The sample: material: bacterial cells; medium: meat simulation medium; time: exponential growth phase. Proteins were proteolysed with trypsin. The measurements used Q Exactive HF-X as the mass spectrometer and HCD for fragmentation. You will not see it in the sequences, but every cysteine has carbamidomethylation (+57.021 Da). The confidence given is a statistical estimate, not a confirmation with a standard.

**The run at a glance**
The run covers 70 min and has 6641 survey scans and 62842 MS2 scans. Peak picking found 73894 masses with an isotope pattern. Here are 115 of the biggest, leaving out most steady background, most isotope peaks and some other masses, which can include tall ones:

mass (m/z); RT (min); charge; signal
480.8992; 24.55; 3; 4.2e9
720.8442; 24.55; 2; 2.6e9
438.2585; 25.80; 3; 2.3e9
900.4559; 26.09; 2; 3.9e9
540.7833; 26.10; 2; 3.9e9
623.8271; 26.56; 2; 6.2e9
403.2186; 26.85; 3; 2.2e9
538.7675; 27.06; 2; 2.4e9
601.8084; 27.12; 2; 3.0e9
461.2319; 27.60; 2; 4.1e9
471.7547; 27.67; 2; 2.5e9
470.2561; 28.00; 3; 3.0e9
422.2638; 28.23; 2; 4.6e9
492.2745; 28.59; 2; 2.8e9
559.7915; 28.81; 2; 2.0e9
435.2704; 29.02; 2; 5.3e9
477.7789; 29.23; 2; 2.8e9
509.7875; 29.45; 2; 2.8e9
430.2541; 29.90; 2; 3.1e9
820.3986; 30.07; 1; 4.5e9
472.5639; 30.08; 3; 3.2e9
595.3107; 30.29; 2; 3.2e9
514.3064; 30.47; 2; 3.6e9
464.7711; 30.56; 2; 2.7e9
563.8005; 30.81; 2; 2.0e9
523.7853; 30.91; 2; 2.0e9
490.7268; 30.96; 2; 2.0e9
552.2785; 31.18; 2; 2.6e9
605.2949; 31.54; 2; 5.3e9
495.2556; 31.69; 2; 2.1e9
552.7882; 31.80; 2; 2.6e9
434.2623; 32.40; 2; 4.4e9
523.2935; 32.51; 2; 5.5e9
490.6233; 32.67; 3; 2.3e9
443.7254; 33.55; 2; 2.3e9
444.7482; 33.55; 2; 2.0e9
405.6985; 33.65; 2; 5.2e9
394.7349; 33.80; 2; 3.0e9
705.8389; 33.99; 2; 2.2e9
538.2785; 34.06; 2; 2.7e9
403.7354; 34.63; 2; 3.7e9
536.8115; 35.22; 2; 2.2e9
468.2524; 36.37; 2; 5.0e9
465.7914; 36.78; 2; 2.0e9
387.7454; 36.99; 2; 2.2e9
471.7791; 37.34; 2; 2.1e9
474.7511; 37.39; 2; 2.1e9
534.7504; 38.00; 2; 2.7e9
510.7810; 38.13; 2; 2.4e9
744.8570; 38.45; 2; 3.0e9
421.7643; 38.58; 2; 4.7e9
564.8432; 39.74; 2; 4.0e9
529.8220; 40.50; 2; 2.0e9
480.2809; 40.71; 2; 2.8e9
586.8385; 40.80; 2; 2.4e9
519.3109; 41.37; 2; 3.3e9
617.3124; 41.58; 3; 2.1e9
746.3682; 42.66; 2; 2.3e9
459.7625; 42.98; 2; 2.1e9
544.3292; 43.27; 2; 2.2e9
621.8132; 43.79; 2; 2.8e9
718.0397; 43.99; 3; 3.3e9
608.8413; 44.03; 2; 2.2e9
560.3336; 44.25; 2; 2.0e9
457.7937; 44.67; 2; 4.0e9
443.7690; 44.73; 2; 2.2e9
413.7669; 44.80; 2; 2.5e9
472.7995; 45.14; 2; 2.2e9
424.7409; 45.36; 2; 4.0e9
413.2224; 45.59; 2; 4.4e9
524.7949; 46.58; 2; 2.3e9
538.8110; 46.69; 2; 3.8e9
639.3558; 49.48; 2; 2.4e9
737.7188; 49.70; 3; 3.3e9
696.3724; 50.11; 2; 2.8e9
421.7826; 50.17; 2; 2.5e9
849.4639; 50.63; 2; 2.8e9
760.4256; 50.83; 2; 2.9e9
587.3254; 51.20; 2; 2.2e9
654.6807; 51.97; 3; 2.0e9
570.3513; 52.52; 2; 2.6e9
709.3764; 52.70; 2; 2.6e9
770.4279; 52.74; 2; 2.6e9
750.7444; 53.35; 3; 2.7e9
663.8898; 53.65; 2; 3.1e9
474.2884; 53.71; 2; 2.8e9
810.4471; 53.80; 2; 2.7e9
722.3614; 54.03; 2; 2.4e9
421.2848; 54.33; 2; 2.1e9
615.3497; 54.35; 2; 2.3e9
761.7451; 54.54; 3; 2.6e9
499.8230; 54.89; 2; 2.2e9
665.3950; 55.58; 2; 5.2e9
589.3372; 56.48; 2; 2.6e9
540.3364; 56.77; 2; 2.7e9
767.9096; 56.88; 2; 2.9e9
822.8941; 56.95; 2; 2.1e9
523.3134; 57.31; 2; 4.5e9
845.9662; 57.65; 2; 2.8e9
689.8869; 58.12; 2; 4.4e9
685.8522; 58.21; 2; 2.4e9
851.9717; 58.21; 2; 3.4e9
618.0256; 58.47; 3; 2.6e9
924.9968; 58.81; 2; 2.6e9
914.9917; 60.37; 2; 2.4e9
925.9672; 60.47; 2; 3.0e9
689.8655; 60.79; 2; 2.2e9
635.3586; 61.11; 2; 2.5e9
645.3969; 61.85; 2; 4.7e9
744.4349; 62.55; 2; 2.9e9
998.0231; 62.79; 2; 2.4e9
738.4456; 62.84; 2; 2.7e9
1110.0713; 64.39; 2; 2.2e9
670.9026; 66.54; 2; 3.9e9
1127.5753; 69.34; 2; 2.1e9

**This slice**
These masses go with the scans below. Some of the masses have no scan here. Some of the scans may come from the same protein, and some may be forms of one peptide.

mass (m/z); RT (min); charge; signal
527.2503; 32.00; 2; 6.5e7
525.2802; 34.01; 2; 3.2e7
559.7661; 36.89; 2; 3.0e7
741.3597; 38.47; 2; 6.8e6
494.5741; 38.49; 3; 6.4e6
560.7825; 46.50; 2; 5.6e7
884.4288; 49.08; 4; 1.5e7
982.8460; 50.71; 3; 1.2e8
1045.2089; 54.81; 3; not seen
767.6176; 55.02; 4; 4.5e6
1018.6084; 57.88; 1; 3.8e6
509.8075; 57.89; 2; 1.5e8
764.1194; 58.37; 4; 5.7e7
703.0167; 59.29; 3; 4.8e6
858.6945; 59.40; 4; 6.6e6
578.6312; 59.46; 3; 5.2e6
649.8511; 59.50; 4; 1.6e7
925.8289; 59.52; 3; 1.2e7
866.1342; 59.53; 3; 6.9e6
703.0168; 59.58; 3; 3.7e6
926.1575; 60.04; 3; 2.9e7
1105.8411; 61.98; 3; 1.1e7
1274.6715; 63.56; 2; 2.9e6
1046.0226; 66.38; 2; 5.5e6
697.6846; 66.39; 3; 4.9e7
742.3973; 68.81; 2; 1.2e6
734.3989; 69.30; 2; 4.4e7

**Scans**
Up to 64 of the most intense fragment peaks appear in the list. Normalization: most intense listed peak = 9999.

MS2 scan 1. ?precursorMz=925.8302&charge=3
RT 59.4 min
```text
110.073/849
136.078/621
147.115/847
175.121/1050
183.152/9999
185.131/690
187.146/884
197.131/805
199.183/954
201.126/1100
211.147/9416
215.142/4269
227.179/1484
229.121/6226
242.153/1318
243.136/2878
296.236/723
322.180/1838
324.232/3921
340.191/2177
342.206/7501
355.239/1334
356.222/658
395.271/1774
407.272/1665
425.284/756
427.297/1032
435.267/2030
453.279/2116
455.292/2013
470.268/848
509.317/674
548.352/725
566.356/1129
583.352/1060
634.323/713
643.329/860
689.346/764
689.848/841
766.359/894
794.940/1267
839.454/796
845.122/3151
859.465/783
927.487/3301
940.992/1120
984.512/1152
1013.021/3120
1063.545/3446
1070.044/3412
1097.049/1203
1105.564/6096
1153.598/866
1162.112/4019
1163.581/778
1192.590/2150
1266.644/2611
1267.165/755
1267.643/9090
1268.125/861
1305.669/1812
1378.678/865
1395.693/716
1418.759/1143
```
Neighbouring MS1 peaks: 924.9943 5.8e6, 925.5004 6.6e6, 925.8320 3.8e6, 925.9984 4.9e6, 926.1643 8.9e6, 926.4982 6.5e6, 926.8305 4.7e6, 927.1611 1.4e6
Sequence: ELPIIANGSYEGLLLEHPSVYAYAR (confident, 98%)
Ions assigned: 110.073 = imm H | 136.078 = imm Y | 175.121 = y1 | 215.142 = a2 | 243.136 = b2 | 322.180 = b3-H2O | 324.232 = int(LPI) | 340.191 = b3 | 356.222 = int(LLE) | 395.271 = int(PIIA) | 425.284 = a4 | 435.267 = b4-H2O | 453.279 = b4 | 509.317 = int(PIIAN) | 548.352 = b5-H2O | 566.356 = b5 | 643.329 = y5 | 794.940 = y14^2 | 845.122 = y23^3 | 859.465 = y15^2 | 940.992 = y16^2 | 984.512 = y17^2 | 1013.021 = y18^2 | 1063.545 = y9 | 1070.044 = y19^2 | 1097.049 = y20-NH3^2 | 1105.564 = y20^2 | 1153.598 = y21-NH3^2 | 1162.112 = y21^2 | 1192.590 = y10 | 1267.165 = y23^2 | 1305.669 = y11 | 1418.759 = y12
Probably co-isolated: VELLQPYQINMEMIK (2+, m/z 925.00): 147.115 = y1 | 229.121 = b2 | 342.206 = b3 | 455.292 = b4 | 583.352 = b5 | 1266.644 = y10

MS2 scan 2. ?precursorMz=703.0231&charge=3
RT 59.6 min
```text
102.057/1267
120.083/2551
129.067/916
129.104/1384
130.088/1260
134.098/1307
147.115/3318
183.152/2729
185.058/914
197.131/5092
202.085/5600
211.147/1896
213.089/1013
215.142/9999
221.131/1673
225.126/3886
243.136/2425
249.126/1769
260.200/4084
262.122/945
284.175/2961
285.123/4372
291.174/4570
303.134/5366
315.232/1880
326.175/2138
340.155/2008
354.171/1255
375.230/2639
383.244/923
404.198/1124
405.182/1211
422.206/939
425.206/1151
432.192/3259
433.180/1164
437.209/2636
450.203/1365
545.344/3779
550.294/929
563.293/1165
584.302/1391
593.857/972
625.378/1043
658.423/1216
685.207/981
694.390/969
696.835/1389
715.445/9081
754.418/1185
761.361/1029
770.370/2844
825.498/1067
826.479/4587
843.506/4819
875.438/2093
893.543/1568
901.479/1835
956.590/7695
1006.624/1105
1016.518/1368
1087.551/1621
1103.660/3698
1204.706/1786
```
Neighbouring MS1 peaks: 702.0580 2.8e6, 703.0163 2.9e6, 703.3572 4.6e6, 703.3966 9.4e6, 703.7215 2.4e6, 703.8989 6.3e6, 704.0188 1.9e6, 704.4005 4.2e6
Sequence: EIDPLFGTM[Oxidation]ADFEELVHK (probable, 90%)
Ions assigned: 102.057 = a1 | 120.083 = imm F | 129.104 = y1-H2O | 130.088 = y1-NH3 | 147.115 = y1 | 215.142 = a2 | 225.126 = b2-H2O | 243.136 = b2 | 284.175 = y2 | 326.175 = int(IDP) | 340.155 = b3-H2O | 383.244 = y3 | 437.209 = b4-H2O | 550.294 = b5-H2O | 625.378 = y5 | 696.835 = y12^2 | 754.418 = y6 | 761.361 = y13-H2O^2 | 770.370 = y13^2 | 875.438 = y15^2 | 1016.518 = y8 | 1087.551 = y9
Probably co-isolated: SNTFLQGLGIDIK (2+, m/z 703.40): 202.085 = b2 | 260.200 = y2 | 303.134 = b3 | 375.230 = y3 | 450.203 = b4 | 563.293 = b5 | 658.423 = y6 | 715.445 = y7 | 843.506 = y8 | 956.590 = y9 | 1103.660 = y10 | 1204.706 = y11

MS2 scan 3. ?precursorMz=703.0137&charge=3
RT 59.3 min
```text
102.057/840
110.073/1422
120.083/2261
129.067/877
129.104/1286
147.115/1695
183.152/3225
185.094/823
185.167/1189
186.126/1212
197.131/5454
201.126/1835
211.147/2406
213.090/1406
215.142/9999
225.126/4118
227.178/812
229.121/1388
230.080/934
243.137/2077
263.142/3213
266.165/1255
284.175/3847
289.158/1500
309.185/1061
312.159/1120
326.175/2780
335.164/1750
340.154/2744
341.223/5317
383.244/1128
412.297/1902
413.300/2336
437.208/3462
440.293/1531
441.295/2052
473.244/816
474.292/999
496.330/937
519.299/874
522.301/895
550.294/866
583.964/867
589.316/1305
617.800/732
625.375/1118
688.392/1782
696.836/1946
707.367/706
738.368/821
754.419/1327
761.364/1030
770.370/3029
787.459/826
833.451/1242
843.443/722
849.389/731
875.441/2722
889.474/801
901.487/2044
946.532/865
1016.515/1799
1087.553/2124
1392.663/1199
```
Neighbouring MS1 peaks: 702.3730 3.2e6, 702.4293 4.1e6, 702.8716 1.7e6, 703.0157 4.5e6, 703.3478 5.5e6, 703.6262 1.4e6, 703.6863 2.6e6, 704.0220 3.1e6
Same precursor as scan 2 and at about the same time. The peaks in common include that scan's y3, y5, y6, y8, y9, y12^2, y13^2 and y15^2.
Sequence: EIDPLFGTM[Oxidation]ADFEELVHK (confident, 99%)
Ions assigned: 102.057 = a1 | 110.073 = imm H | 120.083 = imm F | 129.104 = y1-H2O | 147.115 = y1 | 183.152 = int(PL-CO) | 185.094 = int(DP-CO) | 201.126 = int(ID-CO) | 211.147 = int(PL) | 213.090 = int(DP) | 215.142 = a2 | 225.126 = b2-H2O | 229.121 = int(ID) | 243.137 = b2 | 266.165 = y2-H2O | 284.175 = y2 | 326.175 = int(IDP) | 340.154 = b3-H2O | 383.244 = y3 | 437.208 = b4-H2O | 473.244 = int(DPLF) | 496.330 = y4 | 550.294 = b5-H2O | 583.964 = y15^3 | 617.800 = y10^2 | 625.375 = y5 | 696.836 = y12^2 | 738.368 = y13-CH4SO^2 | 754.419 = y6 | 761.364 = y13-H2O^2 | 770.370 = y13^2 | 843.443 = y15-CH4SO^2 | 875.441 = y15^2 | 901.487 = y7 | 1016.515 = y8 | 1087.553 = y9 | 1392.663 = y12

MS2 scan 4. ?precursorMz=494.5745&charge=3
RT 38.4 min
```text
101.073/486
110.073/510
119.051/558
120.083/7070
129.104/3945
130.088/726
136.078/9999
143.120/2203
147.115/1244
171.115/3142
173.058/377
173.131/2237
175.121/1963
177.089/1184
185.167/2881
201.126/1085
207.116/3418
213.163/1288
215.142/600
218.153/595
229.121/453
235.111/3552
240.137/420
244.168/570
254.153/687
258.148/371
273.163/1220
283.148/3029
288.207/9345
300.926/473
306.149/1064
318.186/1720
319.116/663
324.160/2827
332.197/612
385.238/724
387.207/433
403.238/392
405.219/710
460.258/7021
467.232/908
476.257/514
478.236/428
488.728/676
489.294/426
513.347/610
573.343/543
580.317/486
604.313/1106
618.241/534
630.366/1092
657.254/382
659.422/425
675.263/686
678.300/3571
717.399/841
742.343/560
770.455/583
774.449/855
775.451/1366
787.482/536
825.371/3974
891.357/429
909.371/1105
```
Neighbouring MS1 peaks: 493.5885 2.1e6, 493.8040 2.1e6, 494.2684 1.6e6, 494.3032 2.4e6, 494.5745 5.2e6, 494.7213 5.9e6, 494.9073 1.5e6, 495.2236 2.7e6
Sequence: SFKDSN[Deamidated]GDGIGDLR (probable, 95%)
Ions assigned: 120.083 = imm F | 175.121 = y1 | 207.116 = a2 | 235.111 = b2 | 288.207 = y2 | 403.238 = y3 | 460.258 = y4 | 478.236 = b4 | 573.343 = y5 | 630.366 = y6 | 891.357 = b9-H2O | 909.371 = b9

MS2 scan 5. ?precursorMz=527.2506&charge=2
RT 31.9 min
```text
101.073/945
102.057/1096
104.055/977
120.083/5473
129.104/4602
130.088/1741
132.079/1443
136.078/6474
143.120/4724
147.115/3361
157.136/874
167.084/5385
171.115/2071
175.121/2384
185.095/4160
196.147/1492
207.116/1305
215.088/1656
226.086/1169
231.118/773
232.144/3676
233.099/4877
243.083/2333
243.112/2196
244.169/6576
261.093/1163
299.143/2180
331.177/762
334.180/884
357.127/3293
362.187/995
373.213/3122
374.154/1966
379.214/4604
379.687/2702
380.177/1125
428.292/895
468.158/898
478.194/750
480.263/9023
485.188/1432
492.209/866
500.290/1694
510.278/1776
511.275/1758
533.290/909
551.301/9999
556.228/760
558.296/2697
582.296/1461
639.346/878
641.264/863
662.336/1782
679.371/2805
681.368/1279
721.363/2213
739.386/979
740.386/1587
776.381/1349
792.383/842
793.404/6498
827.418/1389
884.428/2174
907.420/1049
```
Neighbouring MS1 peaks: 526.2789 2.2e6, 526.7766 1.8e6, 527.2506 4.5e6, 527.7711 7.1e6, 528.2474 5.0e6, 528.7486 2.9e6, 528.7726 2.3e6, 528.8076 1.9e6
Sequence: EMNQATFGR (confident, 99%)
Ions assigned: 101.073 = imm Q | 102.057 = a1 | 104.055 = imm M | 120.083 = imm F | 175.121 = y1 | 232.144 = y2 | 233.099 = a2 | 243.083 = b2-H2O | 243.112 = int(NQ) | 261.093 = b2 | 331.177 = y6-H2O^2 | 357.127 = b3-H2O | 362.187 = y3-NH3 | 374.154 = int(MNQ) | 379.214 = y3 | 480.263 = y4 | 485.188 = b4-H2O | 533.290 = y5-H2O | 551.301 = y5 | 556.228 = b5-H2O | 662.336 = y6-NH3 | 776.381 = y7-NH3 | 793.404 = y7 | 907.420 = y8-NH3

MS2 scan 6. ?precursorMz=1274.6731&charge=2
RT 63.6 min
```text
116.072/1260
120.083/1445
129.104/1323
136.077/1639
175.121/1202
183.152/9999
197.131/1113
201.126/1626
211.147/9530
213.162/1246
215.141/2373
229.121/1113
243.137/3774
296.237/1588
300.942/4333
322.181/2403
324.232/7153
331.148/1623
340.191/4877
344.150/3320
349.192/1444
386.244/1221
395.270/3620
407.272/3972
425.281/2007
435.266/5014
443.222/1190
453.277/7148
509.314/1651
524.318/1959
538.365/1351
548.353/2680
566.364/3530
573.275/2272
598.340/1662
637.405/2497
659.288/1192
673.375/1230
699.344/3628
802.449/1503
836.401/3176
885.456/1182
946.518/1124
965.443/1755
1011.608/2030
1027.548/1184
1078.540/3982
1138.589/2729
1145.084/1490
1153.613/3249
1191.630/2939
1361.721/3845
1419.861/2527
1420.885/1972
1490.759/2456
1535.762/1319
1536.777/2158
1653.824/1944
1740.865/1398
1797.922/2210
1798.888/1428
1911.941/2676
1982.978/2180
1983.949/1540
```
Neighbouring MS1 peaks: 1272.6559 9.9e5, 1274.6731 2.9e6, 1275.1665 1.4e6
Compared with scan 1, the neutral mass is about 227.14 Da lighter. Shared peaks include that scan's b2, b3, b4 and b5. Shifted by that mass, divided by the ion's charge: scan 1's y9 to 836.401 (y7 here), y10 to 965.443 (y8 here), y11 to 1078.540 (y9 here), y12 to 1191.630 (y10 here), y23^2 to 1153.613 (y21^2 here).
Sequence: ELPIIANGSYEGLLLEHPSVYAY (confident, 99%)
Ions assigned: 136.077 = imm Y | 215.141 = a2 | 243.137 = b2 | 322.181 = b3-H2O | 324.232 = int(LPI) | 340.191 = b3 | 395.270 = int(PIIA) | 425.281 = a4 | 435.266 = b4-H2O | 453.277 = b4 | 509.314 = int(PIIAN) | 538.365 = a5 | 548.353 = b5-H2O | 566.364 = b5 | 637.405 = b6 | 699.344 = y6 | 836.401 = y7 | 965.443 = y8 | 1078.540 = y9 | 1145.084 = y21-NH3^2 | 1153.613 = y21^2 | 1191.630 = y10 | 1361.721 = y12 | 1490.759 = y13 | 1653.824 = y14 | 1740.865 = y15 | 1797.922 = y16 | 1911.941 = y17 | 1982.978 = y18

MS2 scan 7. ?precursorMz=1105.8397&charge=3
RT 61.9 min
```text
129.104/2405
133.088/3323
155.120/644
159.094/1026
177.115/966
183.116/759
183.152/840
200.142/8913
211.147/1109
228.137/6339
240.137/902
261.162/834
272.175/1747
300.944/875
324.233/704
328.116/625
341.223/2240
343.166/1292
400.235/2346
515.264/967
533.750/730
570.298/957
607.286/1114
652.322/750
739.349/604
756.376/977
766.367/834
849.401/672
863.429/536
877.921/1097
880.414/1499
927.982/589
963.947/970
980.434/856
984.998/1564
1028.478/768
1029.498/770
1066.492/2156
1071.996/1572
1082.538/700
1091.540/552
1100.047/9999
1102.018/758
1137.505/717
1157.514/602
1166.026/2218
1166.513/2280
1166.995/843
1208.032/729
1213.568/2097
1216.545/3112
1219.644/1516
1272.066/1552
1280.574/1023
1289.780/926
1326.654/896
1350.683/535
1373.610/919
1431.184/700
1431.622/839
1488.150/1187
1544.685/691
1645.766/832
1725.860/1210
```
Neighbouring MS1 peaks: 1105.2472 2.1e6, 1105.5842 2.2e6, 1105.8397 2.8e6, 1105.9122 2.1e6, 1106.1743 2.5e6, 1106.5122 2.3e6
Sequence: NILNDWQTGMSEGDGWNALFWNNHDQPR (confident, 99%)
Ions assigned: 159.094 = imm W | 200.142 = a2 | 228.137 = b2 | 261.162 = int(LF) | 272.175 = y2 | 341.223 = b3 | 343.166 = int(LND) | 400.235 = y3 | 515.264 = y4 | 533.750 = y8^2 | 570.298 = b5 | 607.286 = y9^2 | 652.322 = y5 | 739.349 = b6-NH3 | 756.376 = b6 | 766.367 = y6 | 877.921 = y14^2 | 880.414 = y7 | 963.947 = y16^2 | 1028.478 = y17^2 | 1066.492 = y8 | 1071.996 = y18^2 | 1137.505 = y19^2 | 1157.514 = y20-NH3^2 | 1166.026 = y20^2 | 1208.032 = y21-NH3^2 | 1213.568 = y9 | 1216.545 = y21^2 | 1272.066 = y22-NH3^2 | 1280.574 = y22^2 | 1326.654 = y10 | 1373.610 = y23^2 | 1488.150 = y25^2 | 1544.685 = y26^2

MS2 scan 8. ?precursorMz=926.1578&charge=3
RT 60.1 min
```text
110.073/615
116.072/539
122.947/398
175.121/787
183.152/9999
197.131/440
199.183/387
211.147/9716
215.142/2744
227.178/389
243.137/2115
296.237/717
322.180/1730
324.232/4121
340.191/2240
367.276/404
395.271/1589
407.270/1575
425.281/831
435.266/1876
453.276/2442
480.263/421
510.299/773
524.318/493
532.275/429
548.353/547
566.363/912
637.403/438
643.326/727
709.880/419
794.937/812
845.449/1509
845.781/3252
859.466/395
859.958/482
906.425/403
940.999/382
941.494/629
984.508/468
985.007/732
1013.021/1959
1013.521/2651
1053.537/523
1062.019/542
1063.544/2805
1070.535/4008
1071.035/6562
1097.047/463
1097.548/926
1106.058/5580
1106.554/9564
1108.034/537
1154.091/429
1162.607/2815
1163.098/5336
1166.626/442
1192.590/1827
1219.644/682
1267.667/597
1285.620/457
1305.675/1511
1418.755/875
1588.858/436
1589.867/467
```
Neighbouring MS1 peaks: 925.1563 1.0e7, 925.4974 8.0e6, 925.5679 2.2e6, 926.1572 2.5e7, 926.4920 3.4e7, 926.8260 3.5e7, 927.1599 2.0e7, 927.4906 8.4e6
Against scan 1, this peptide measures about 0.98 Da heavier. Recurring here: that scan's y10, y11, y12, y14^2, y15^2, y16^2, y17^2 and y18^2. Shifted by that mass, divided by the ion's charge: that scan's y19^2 to 1070.535, y20^2 to 1106.058, y23^2 to 1267.667, y23^3 to 845.449.
Sequence: ELPIIAN[Deamidated]GSYEGLLLEHPSVYAYAR (confident, 98%)
Ions assigned: 110.073 = imm H | 175.121 = y1 | 215.142 = a2 | 243.137 = b2 | 322.180 = b3-H2O | 324.232 = int(LPI) | 340.191 = b3 | 395.271 = int(PIIA) | 425.281 = a4 | 435.266 = b4-H2O | 453.276 = b4 | 480.263 = y4 | 510.299 = int(PIIAN[Deamidated]) | 532.275 = y9^2 | 548.353 = b5-H2O | 566.363 = b5 | 637.403 = b6 | 643.326 = y5 | 709.880 = y12^2 | 794.937 = y14^2 | 845.449 = y23^3 | 845.781 = y23^3 M+1 | 859.466 = y15^2 | 940.999 = y16^2 | 941.494 = y16^2 M+1 | 984.508 = y17^2 | 985.007 = y17^2 M+1 | 1013.021 = y18^2 | 1013.521 = y18^2 M+1 | 1062.019 = y19-NH3^2 | 1063.544 = y9 | 1070.535 = y19^2 | 1071.035 = y19^2 M+1 | 1097.047 = y20-H2O^2 | 1097.548 = y20-NH3^2 | 1106.058 = y20^2 | 1106.554 = y20^2 M+1 | 1154.091 = y21-NH3^2 | 1192.590 = y10 | 1267.667 = y23^2 | 1305.675 = y11 | 1418.755 = y12 | 1588.858 = y14 | 1589.867 = y14 M+1

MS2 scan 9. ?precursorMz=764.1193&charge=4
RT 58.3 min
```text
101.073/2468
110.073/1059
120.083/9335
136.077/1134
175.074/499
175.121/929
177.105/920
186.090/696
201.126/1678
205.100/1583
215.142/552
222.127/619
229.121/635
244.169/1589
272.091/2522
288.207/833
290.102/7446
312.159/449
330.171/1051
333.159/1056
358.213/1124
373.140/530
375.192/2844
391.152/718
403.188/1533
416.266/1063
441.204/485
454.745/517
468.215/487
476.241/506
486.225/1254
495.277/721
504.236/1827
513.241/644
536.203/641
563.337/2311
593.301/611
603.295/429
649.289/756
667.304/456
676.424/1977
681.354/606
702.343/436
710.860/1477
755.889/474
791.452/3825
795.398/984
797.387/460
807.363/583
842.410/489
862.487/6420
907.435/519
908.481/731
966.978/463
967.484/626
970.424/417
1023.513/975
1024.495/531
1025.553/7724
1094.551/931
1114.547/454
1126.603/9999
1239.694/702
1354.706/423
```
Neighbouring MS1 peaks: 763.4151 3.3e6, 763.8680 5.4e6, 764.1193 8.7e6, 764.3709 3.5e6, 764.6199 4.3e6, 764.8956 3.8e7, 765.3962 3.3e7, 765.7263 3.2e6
Sequence: FGQTDLYYMHLFDPTQADLNWHNPK at M+2 (confident, 99%)
Ions assigned: 101.073 = imm Q | 110.073 = imm H | 120.083 = imm F | 136.077 = imm Y | 177.105 = a2 | 205.100 = b2 | 244.169 = y2 | 312.159 = int(TDL-H2O) | 330.171 = int(TDL) | 333.159 = b3 | 358.213 = y3 | 454.745 = y7^2 | 495.277 = y4 | 603.295 = y10-NH3^2 | 681.354 = y5 | 702.343 = y12-NH3^2 | 710.860 = y12^2 | 795.398 = y6 | 797.387 = y19^3 | 908.481 = y7 | 966.978 = y16^2 | 967.484 = y16^2 M+1 | 1023.513 = y8 | 1094.551 = y9

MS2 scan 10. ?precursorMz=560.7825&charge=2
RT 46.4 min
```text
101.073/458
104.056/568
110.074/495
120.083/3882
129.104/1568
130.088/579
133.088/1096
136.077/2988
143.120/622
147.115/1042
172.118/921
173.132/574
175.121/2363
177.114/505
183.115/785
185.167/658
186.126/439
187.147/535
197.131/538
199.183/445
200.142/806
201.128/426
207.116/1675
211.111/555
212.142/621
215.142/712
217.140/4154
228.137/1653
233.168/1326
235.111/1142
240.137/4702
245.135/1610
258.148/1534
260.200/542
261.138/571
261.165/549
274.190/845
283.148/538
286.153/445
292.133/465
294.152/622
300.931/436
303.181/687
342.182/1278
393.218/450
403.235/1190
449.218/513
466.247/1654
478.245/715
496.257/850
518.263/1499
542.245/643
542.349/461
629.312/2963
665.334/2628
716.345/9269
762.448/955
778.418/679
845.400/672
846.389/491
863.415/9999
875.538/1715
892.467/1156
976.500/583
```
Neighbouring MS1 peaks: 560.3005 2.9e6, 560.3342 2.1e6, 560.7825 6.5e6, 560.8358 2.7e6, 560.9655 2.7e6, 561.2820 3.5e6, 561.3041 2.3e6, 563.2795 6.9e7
Sequence: GSIFSYYQR (confident, 99%)
Ions assigned: 101.073 = imm Q | 120.083 = imm F | 136.077 = imm Y | 173.132 = int(SI-CO) | 175.121 = y1 | 183.115 = int(SI-H2O) | 201.128 = int(SI) | 207.116 = int(FS-CO) | 233.168 = int(IF-CO) | 235.111 = int(FS) | 240.137 = b3-H2O | 258.148 = b3 | 261.165 = int(IF) | 286.153 = y2-NH3 | 292.133 = int(YQ) | 303.181 = y2 | 449.218 = y3-NH3 | 466.247 = y3 | 629.312 = y4 | 716.345 = y5 | 845.400 = y6-H2O | 846.389 = y6-NH3 | 863.415 = y6 | 976.500 = y7

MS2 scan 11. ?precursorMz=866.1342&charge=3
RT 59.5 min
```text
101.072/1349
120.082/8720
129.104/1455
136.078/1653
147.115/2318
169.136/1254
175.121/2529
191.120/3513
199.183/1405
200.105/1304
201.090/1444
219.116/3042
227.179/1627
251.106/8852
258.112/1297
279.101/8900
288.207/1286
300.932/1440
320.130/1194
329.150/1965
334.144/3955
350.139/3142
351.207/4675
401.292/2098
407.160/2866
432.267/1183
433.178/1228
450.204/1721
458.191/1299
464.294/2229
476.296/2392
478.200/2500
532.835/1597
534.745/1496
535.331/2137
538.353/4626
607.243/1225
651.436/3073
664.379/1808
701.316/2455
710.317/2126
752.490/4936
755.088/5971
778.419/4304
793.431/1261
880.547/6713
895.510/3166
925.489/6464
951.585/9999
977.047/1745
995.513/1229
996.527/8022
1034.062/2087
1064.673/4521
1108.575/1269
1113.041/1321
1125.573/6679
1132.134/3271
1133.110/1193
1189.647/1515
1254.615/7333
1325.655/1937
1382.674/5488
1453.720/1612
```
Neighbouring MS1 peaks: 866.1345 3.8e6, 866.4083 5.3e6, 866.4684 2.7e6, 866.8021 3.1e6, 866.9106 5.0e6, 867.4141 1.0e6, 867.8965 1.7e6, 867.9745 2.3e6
Sequence: FADPVNYHSESATLLAQTIHLLR (confident, 99%)
Ions assigned: 101.072 = imm Q | 120.082 = imm F | 136.078 = imm Y | 175.121 = y1 | 191.120 = a2 | 199.183 = int(LL-CO) | 200.105 = int(AQ) | 219.116 = b2 | 227.179 = int(LL) | 288.207 = y2 | 334.144 = b3 | 401.292 = y3 | 432.267 = y7-NH3^2 | 476.296 = y8^2 | 532.835 = y9^2 | 538.353 = y4 | 651.436 = y5 | 701.316 = b13-H2O^2 | 710.317 = b13^2 | 752.490 = y6 | 755.088 = y20^3 | 793.431 = y21^3 | 880.547 = y7 | 895.510 = y16^2 | 951.585 = y8 | 977.047 = y17^2 | 1034.062 = y18^2 | 1064.673 = y9 | 1132.134 = y20^2 | 1189.647 = y21^2

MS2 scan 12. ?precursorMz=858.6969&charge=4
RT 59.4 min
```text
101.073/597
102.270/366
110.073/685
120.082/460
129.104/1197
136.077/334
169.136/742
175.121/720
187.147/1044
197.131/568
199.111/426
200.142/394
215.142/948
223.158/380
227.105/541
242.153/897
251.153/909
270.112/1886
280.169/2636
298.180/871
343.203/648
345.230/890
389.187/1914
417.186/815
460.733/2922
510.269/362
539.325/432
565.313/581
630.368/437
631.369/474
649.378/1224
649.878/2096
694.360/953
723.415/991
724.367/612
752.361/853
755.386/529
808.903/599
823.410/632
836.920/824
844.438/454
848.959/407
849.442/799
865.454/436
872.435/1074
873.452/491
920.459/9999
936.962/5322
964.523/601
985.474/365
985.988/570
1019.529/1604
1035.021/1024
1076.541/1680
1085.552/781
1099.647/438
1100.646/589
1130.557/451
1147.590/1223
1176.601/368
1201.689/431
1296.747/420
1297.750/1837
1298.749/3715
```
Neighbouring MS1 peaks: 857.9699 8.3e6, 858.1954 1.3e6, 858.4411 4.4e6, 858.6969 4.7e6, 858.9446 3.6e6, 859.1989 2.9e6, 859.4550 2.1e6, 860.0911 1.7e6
Sequence: HLN[Deamidated]GETVLVFNHFYAEPVTIQVPEEYLNR at M+2 (probable, 90%)
Ions assigned: 101.073 = imm Q | 110.073 = imm H | 120.082 = imm F | 136.077 = imm Y | 169.136 = int(PV-CO) | 175.121 = y1 | 187.147 = int(TI-CO) | 197.131 = int(PV) | 199.111 = int(EP-CO) | 215.142 = int(TI) | 223.158 = a2 | 227.105 = int(EP) | 242.153 = int(IQ) | 251.153 = b2 | 280.169 = int(PVT-H2O) | 298.180 = int(PVT) | 343.203 = int(TIQ) | 460.733 = y7^2 | 510.269 = y8^2 | 539.325 = int(PVTIQ) | 565.313 = y4 | 694.360 = y5 | 724.367 = a7 | 752.361 = b7 | 755.386 = b13^2 | 823.410 = y6 | 836.920 = b14^2 | 865.454 = b8 | 872.435 = b15^2 | 920.459 = y7 | 936.962 = b16^2 | 964.523 = b9 | 1019.529 = y8 | 1035.021 = b18^2 | 1076.541 = b19-H2O^2 | 1085.552 = b19^2 | 1130.557 = y9-NH3 | 1147.590 = y9

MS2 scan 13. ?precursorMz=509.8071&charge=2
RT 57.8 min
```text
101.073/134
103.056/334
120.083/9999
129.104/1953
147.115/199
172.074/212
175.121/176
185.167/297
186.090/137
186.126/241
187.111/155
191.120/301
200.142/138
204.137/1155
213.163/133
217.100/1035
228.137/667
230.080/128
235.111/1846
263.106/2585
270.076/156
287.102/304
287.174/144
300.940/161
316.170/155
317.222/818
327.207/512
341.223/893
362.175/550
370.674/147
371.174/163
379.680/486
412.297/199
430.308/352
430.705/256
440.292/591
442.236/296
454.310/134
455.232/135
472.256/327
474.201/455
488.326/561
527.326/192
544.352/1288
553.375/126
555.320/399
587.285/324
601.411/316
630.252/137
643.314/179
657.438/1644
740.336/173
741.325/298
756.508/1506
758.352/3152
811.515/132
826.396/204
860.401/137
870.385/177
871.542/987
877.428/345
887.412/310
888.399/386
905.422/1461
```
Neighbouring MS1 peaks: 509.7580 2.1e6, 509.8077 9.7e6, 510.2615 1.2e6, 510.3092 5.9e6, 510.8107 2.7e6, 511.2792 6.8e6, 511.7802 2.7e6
Sequence: FDVINLIGK (confident, 99%)
Ions assigned: 120.083 = imm F | 129.104 = y1-H2O | 147.115 = y1 | 185.167 = int(VI-CO) | 186.126 = y2-H2O | 187.111 = y2-NH3 | 200.142 = int(IN-CO) | 204.137 = y2 | 213.163 = int(VI) | 228.137 = int(IN) | 235.111 = a2 | 263.106 = b2 | 317.222 = y3 | 327.207 = int(VIN) | 341.223 = int(INL) | 362.175 = b3 | 412.297 = y4-H2O | 430.308 = y4 | 440.292 = int(VINL) | 442.236 = int(DVIN) | 454.310 = int(INLI) | 527.326 = y5-NH3 | 544.352 = y5 | 657.438 = y6 | 756.508 = y7 | 871.542 = y8

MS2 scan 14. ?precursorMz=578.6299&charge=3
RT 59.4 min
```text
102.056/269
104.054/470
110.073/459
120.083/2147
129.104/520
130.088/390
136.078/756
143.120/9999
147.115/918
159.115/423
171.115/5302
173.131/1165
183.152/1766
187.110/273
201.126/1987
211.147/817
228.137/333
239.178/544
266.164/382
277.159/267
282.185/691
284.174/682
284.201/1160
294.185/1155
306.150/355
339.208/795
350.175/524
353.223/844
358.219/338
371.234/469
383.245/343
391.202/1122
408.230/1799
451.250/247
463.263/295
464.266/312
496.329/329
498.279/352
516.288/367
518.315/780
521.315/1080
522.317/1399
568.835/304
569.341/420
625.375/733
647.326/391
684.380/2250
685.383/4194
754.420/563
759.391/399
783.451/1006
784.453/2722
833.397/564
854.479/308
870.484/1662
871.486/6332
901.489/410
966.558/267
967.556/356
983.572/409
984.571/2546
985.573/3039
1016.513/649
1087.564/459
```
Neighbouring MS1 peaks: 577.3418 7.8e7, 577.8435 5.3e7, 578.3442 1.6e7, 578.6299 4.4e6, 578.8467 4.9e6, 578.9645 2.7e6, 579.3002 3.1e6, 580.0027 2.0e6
Against scan 3, the neutral mass is about 373.15 Da lighter. The peaks in common include scan 3's y2, y3, y4, y5, y6, y7, y8 and y9.
Sequence: PLFGTMADFEELVHK (confident, 99%)
Ions assigned: 102.056 = imm E | 104.054 = imm M | 110.073 = imm H | 120.083 = imm F | 129.104 = y1-H2O | 130.088 = y1-NH3 | 147.115 = y1 | 183.152 = a2 | 211.147 = b2 | 266.164 = y2-H2O | 284.174 = y2 | 358.219 = b3 | 383.245 = y3 | 451.250 = y7^2 | 496.329 = y4 | 498.279 = b5-H2O | 516.288 = b5 | 625.375 = y5 | 647.326 = b6 | 754.420 = y6 | 833.397 = b8 | 901.489 = y7 | 1016.513 = y8 | 1087.564 = y9

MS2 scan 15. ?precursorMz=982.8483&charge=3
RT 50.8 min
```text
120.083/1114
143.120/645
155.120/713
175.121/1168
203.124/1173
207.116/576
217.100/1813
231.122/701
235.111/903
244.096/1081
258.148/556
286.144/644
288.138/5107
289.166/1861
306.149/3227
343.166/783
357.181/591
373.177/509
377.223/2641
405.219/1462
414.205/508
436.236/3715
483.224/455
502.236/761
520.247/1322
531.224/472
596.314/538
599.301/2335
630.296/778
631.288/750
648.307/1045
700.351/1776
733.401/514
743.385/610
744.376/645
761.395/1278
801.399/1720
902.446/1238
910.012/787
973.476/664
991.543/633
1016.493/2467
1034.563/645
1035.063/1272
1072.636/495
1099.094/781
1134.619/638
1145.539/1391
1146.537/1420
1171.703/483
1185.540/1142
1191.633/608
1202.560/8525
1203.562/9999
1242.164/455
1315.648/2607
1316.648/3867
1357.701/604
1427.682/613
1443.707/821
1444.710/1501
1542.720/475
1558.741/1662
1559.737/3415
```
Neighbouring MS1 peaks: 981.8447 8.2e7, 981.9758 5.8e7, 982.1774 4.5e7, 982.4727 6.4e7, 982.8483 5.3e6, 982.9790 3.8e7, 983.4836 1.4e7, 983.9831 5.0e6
Sequence: no confident match

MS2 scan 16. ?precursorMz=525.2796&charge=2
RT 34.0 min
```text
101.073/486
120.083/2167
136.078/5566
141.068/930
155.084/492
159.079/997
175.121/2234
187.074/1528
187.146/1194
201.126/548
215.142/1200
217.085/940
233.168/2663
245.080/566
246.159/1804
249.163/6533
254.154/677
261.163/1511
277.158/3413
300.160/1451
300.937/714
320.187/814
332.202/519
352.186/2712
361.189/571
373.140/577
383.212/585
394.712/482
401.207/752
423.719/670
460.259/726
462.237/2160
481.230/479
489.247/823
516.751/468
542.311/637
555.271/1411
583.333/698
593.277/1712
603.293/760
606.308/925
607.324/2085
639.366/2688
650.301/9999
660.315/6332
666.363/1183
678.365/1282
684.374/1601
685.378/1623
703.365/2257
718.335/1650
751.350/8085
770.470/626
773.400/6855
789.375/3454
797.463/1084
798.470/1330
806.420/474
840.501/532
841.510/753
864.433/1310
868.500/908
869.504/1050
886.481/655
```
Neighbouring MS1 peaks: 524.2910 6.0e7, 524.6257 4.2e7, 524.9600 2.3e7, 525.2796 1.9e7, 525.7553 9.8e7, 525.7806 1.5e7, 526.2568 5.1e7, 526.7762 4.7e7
Sequence: YLIGNGQER (confident, 99%)
Ions assigned: 101.073 = imm Q | 136.078 = imm Y | 175.121 = y1 | 249.163 = a2 | 277.158 = b2 | 489.247 = y4 | 603.293 = y5 | 660.315 = y6 | 773.400 = y7 | 886.481 = y8
Probably co-isolated: TRPVETLAPGVM[Oxidation]QR (3+, m/z 524.29): 606.308 = y5 | 684.374 = b6 | 703.365 = y6 | 797.463 = b7 | 868.500 = b8

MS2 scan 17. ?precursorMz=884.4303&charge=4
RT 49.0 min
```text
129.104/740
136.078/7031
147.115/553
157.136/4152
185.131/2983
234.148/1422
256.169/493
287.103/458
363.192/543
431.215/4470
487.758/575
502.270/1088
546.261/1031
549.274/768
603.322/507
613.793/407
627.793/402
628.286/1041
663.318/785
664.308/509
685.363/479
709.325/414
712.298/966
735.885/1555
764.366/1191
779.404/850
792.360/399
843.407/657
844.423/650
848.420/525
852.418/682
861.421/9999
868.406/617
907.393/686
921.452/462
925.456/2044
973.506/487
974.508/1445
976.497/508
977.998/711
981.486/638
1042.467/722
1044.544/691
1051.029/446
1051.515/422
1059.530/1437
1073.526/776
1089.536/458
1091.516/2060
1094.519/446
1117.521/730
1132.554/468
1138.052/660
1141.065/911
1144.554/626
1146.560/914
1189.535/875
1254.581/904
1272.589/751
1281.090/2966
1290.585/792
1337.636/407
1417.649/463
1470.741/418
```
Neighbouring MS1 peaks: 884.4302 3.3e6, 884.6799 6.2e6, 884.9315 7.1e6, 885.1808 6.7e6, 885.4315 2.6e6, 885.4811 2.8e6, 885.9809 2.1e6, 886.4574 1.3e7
Sequence: ALAGDKEYQDYYYLRPAQENGDLPTNWESK (confident, 99%)
Ions assigned: 129.104 = y1-H2O | 136.078 = imm Y | 147.115 = y1 | 157.136 = a2 | 185.131 = b2 | 234.148 = y2 | 256.169 = b3 | 287.103 = int(NGD) | 363.192 = y3 | 431.215 = y7^2 | 487.758 = y8^2 | 546.261 = b10^2 | 549.274 = y4 | 627.793 = b11^2 | 663.318 = y5 | 685.363 = b7 | 709.325 = b12^2 | 764.366 = y6 | 843.407 = y15^2 | 848.420 = b8 | 861.421 = y7 | 921.452 = y16^2 | 925.456 = b15^2 | 974.508 = y8 | 977.998 = y17^2 | 1059.530 = y18^2 | 1073.526 = b18^2 | 1089.536 = y9 | 1091.516 = b10 | 1117.521 = y28^3 | 1132.554 = y19-NH3^2 | 1138.052 = b19^2 | 1141.065 = y19^2 | 1146.560 = y10 | 1254.581 = b11 | 1272.589 = b22-NH3^2 | 1281.090 = b22^2 | 1337.636 = b23^2 | 1417.649 = b12

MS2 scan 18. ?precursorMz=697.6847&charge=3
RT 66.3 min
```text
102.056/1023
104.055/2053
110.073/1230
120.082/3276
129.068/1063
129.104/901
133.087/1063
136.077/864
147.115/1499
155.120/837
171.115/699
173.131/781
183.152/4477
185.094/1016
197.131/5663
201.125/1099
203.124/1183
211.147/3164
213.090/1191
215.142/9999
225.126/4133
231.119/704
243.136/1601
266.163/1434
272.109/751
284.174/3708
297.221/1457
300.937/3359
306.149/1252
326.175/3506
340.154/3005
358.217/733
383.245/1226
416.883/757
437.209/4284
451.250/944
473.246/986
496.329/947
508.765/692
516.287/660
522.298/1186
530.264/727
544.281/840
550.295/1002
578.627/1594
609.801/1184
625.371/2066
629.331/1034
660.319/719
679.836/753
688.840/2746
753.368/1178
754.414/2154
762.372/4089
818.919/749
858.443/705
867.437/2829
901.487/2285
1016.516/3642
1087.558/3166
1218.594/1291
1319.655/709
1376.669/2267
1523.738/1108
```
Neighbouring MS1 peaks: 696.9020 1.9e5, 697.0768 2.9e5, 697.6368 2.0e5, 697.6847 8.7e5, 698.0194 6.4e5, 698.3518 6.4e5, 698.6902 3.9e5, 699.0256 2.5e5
Against scan 3, the neutral mass is about 15.99 Da lighter. The peaks in common include scan 3's y2, y3, y4, y5, y6, y7, y8 and y9. Shifted by that mass, divided by the ion's charge: that scan's y10^2 to 609.801, y12 to 1376.669, y12^2 to 688.840, y13^2 to 762.372, y15^2 to 867.437.
Sequence: EIDPLFGTMADFEELVHK (confident, 99%)
Ions assigned: 102.056 = a1 | 104.055 = imm M | 110.073 = imm H | 120.082 = imm F | 129.104 = y1-H2O | 147.115 = y1 | 183.152 = int(PL-CO) | 185.094 = int(DP-CO) | 211.147 = int(PL) | 213.090 = int(DP) | 215.142 = a2 | 225.126 = b2-H2O | 243.136 = b2 | 266.163 = y2-H2O | 284.174 = y2 | 306.149 = int(FGT) | 326.175 = int(IDP) | 340.154 = b3-H2O | 358.217 = int(PLF) | 383.245 = y3 | 437.209 = b4-H2O | 451.250 = y7^2 | 473.246 = int(DPLF) | 496.329 = y4 | 508.765 = y8^2 | 516.287 = int(PLFGT) | 544.281 = y9^2 | 550.295 = b5-H2O | 578.627 = y15^3 | 609.801 = y10^2 | 625.371 = y5 | 660.319 = y11^2 | 679.836 = y12-H2O^2 | 688.840 = y12^2 | 753.368 = y13-H2O^2 | 754.414 = y6 | 762.372 = y13^2 | 818.919 = y14^2 | 858.443 = y15-H2O^2 | 867.437 = y15^2 | 901.487 = y7 | 1016.516 = y8 | 1087.558 = y9 | 1218.594 = y10 | 1319.655 = y11 | 1376.669 = y12 | 1523.738 = y13

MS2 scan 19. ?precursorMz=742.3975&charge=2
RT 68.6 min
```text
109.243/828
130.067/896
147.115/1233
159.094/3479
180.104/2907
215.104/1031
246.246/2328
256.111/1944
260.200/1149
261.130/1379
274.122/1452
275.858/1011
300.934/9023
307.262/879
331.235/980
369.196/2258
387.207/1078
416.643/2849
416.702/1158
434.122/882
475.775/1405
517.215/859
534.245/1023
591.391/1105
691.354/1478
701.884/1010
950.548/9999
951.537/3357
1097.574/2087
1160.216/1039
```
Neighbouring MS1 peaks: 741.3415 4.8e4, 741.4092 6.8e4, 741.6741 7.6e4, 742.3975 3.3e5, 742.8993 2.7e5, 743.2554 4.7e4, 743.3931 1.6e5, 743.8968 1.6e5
Sequence: WSLM[Oxidation]PFDFLALK (confident, 99%)
Ions assigned: 147.115 = y1 | 159.094 = imm W | 256.111 = b2-H2O | 260.200 = y2 | 261.130 = int(LM[Oxidation]) | 274.122 = b2 | 331.235 = y3 | 369.196 = b3-H2O | 387.207 = b3 | 475.775 = y8^2 | 534.245 = b4 | 591.391 = y5 | 691.354 = int(PFDFLA) | 950.548 = y8 | 1097.574 = y9

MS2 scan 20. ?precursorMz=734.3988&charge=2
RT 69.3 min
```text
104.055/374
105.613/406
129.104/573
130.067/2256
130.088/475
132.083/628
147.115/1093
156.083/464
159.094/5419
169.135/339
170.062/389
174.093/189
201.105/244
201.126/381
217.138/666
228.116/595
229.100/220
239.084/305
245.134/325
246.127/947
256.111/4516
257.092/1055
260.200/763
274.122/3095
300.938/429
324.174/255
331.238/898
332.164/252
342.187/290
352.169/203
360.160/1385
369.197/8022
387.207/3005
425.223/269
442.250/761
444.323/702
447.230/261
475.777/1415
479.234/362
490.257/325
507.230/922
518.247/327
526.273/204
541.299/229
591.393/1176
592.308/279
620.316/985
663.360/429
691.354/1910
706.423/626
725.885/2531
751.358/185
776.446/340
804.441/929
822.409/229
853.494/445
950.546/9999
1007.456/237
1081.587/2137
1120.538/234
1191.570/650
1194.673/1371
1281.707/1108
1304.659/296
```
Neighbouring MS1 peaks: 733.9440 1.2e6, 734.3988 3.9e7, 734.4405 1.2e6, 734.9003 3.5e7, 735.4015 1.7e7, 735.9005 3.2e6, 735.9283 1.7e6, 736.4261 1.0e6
Relative to scan 19, the neutral mass is about 16.00 Da lighter. The peaks in common include scan 19's b2, b3, y1, y2, y3, y5, y8 and y8^2. Moved by the same mass: that scan's b4 to 518.247, y9 to 1081.587.
Sequence: WSLMPFDFLALK (confident, 99%)
Ions assigned: 104.055 = imm M | 129.104 = y1-H2O | 130.088 = y1-NH3 | 147.115 = y1 | 159.094 = imm W | 201.126 = int(SL) | 217.138 = int(LM-CO) | 245.134 = int(LM) | 246.127 = a2 | 256.111 = b2-H2O | 260.200 = y2 | 274.122 = b2 | 331.238 = y3 | 342.187 = int(LMP) | 360.160 = int(PFD) | 369.197 = b3-H2O | 387.207 = b3 | 444.323 = y4 | 447.230 = int(DFLA) | 475.777 = y8^2 | 490.257 = a4 | 507.230 = int(PFDF) | 518.247 = b4 | 541.299 = y9^2 | 591.393 = y5 | 620.316 = int(PFDFL) | 691.354 = int(PFDFLA) | 706.423 = y6 | 725.885 = parent-NH3^2 | 853.494 = y7 | 950.546 = y8 | 1081.587 = y9 | 1194.673 = y10 | 1281.707 = y11

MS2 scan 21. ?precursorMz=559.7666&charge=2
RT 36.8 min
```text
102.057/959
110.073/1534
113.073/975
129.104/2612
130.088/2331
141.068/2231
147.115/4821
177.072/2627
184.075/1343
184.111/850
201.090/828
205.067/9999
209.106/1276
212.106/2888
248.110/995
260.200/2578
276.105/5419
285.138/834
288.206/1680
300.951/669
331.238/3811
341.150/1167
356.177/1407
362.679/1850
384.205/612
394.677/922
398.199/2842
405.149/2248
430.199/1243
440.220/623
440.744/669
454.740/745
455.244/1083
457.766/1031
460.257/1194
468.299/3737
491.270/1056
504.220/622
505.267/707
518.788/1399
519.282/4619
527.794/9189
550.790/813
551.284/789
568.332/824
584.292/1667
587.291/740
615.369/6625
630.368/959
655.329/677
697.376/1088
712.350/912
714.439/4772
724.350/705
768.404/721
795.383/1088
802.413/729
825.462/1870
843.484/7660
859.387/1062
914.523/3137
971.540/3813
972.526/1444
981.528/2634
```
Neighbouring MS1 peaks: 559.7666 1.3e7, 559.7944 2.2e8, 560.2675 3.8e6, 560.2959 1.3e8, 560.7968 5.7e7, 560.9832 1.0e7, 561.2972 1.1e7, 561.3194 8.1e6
Relative to scan 4, this peptide measures about 363.18 Da lighter. Shared peaks include scan 4's y2, y4 and y6.
Sequence: DSNGDGIGDLR (probable, 90%)
Ions assigned: 288.206 = y2 | 460.257 = y4 | 630.368 = y6 | 802.413 = y8

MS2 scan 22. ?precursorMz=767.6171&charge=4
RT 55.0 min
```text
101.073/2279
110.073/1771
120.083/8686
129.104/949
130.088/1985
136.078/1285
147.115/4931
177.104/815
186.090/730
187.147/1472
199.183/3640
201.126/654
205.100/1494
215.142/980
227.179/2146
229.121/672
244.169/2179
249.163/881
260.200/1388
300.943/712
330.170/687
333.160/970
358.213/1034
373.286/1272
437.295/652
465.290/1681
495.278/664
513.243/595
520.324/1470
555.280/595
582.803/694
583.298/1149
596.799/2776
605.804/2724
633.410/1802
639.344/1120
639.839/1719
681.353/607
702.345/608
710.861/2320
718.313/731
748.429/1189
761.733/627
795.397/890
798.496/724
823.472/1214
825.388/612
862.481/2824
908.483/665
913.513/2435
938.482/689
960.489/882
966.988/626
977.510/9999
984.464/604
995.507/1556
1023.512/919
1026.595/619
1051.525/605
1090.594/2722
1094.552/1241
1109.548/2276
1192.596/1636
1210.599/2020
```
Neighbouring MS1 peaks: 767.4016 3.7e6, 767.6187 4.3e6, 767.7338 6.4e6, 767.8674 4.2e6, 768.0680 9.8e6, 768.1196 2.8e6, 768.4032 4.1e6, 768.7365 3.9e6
Sequence: FGQTDLYYM[Oxidation]HLFDPTQADLNWHNPK (confident, 99%)
Ions assigned: 101.073 = imm Q | 110.073 = imm H | 120.083 = imm F | 129.104 = y1-H2O | 130.088 = y1-NH3 | 136.078 = imm Y | 147.115 = y1 | 177.104 = a2 | 205.100 = b2 | 244.169 = y2 | 330.170 = int(TDL) | 333.160 = b3 | 358.213 = y3 | 495.278 = y4 | 681.353 = y5 | 702.345 = y12-NH3^2 | 710.861 = y12^2 | 795.397 = y6 | 825.388 = b7 | 908.483 = y7 | 966.988 = y16^2 | 1023.512 = y8 | 1094.552 = y9

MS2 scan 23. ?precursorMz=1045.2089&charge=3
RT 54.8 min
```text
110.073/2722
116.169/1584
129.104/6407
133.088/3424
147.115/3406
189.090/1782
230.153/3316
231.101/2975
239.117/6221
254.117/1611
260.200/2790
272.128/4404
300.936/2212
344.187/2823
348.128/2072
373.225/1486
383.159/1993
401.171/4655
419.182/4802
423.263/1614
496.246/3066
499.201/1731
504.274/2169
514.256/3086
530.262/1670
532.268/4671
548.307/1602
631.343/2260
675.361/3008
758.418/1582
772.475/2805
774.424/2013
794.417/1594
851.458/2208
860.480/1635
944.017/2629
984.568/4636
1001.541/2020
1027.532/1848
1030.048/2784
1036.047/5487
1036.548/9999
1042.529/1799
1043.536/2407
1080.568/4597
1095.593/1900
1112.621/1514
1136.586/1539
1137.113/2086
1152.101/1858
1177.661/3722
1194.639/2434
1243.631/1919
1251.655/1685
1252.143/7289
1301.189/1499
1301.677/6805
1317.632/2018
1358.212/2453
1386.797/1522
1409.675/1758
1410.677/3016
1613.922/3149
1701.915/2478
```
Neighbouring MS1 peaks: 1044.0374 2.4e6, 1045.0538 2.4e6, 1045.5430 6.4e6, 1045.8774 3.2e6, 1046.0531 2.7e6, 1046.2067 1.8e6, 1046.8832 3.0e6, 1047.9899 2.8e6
Sequence: STTELVDDLTGN[Deamidated]GKPLYTDQPIVHDYLK (confident, 98%)
Ions assigned: 110.073 = imm H | 129.104 = y1-H2O | 147.115 = y1 | 189.090 = b2 | 231.101 = int(TE) | 260.200 = y2 | 272.128 = b3-H2O | 344.187 = int(TEL) | 401.171 = b4-H2O | 419.182 = b4 | 423.263 = y3 | 504.274 = a5 | 514.256 = b5-H2O | 532.268 = b5 | 548.307 = y9-NH3^2 | 631.343 = b6 | 675.361 = y5 | 774.424 = y6 | 794.417 = y13-NH3^2 | 851.458 = y14^2 | 944.017 = y16^2 | 984.568 = y8 | 1001.541 = y17^2 | 1030.048 = y18^2 | 1080.568 = y19^2 | 1095.593 = y9-NH3 | 1112.621 = y9 | 1137.113 = y20^2 | 1194.639 = y21^2 | 1243.631 = y22-NH3^2 | 1252.143 = y22^2 | 1301.677 = y23^2 | 1358.212 = y24^2 | 1701.915 = y14

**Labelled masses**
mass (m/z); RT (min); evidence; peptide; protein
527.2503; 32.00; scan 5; EMNQATFGR; treC
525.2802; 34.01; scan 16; YLIGNGQER; treC
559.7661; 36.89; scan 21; DSNGDGIGDLR; treC
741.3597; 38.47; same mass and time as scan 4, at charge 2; SFKDSN[Deamidated]GDGIGDLR; treC
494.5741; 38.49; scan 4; SFKDSN[Deamidated]GDGIGDLR; treC
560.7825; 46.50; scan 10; GSIFSYYQR; treC
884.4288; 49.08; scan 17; ALAGDKEYQDYYYLRPAQENGDLPTNWESK; treC
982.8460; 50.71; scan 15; unknown; -
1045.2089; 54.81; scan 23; STTELVDDLTGN[Deamidated]GKPLYTDQPIVHDYLK; treC
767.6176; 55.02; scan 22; FGQTDLYYM[Oxidation]HLFDPTQADLNWHNPK; treC
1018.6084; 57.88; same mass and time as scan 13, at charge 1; FDVINLIGK; treC
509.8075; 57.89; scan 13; FDVINLIGK; treC
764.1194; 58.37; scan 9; FGQTDLYYMHLFDPTQADLNWHNPK at M+2; treC
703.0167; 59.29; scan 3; EIDPLFGTM[Oxidation]ADFEELVHK; treC
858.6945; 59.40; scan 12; HLN[Deamidated]GETVLVFNHFYAEPVTIQVPEEYLNR at M+2; treC
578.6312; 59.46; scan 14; PLFGTMADFEELVHK; treC
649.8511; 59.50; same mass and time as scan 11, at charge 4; FADPVNYHSESATLLAQTIHLLR; treC
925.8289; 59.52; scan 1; ELPIIANGSYEGLLLEHPSVYAYAR; treC
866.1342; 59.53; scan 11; FADPVNYHSESATLLAQTIHLLR; treC
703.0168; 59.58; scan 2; EIDPLFGTM[Oxidation]ADFEELVHK; treC
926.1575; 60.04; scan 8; ELPIIAN[Deamidated]GSYEGLLLEHPSVYAYAR; treC
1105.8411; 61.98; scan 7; NILNDWQTGMSEGDGWNALFWNNHDQPR; treC
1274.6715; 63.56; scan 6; ELPIIANGSYEGLLLEHPSVYAY; treC
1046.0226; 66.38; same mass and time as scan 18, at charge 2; EIDPLFGTMADFEELVHK; treC
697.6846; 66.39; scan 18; EIDPLFGTMADFEELVHK; treC
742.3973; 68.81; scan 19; WSLM[Oxidation]PFDFLALK; treC
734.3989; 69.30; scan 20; WSLMPFDFLALK; treC

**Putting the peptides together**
- Scans 1, 2, 3, 4, 5, 6, 7, 8, 9, 10, 11, 12, 13, 14, 16, 17, 18, 19, 20, 21, 22 and 23: 17 peptides of Alpha,alpha-phosphotrehalase (treC, A0AAW9K4P6). These scans cover residues 16-29, 68-85, 112-141, 150-174, 196-241, 289-328, 333-355, 452-460, 467-520 and 524-532 of its 552 residues.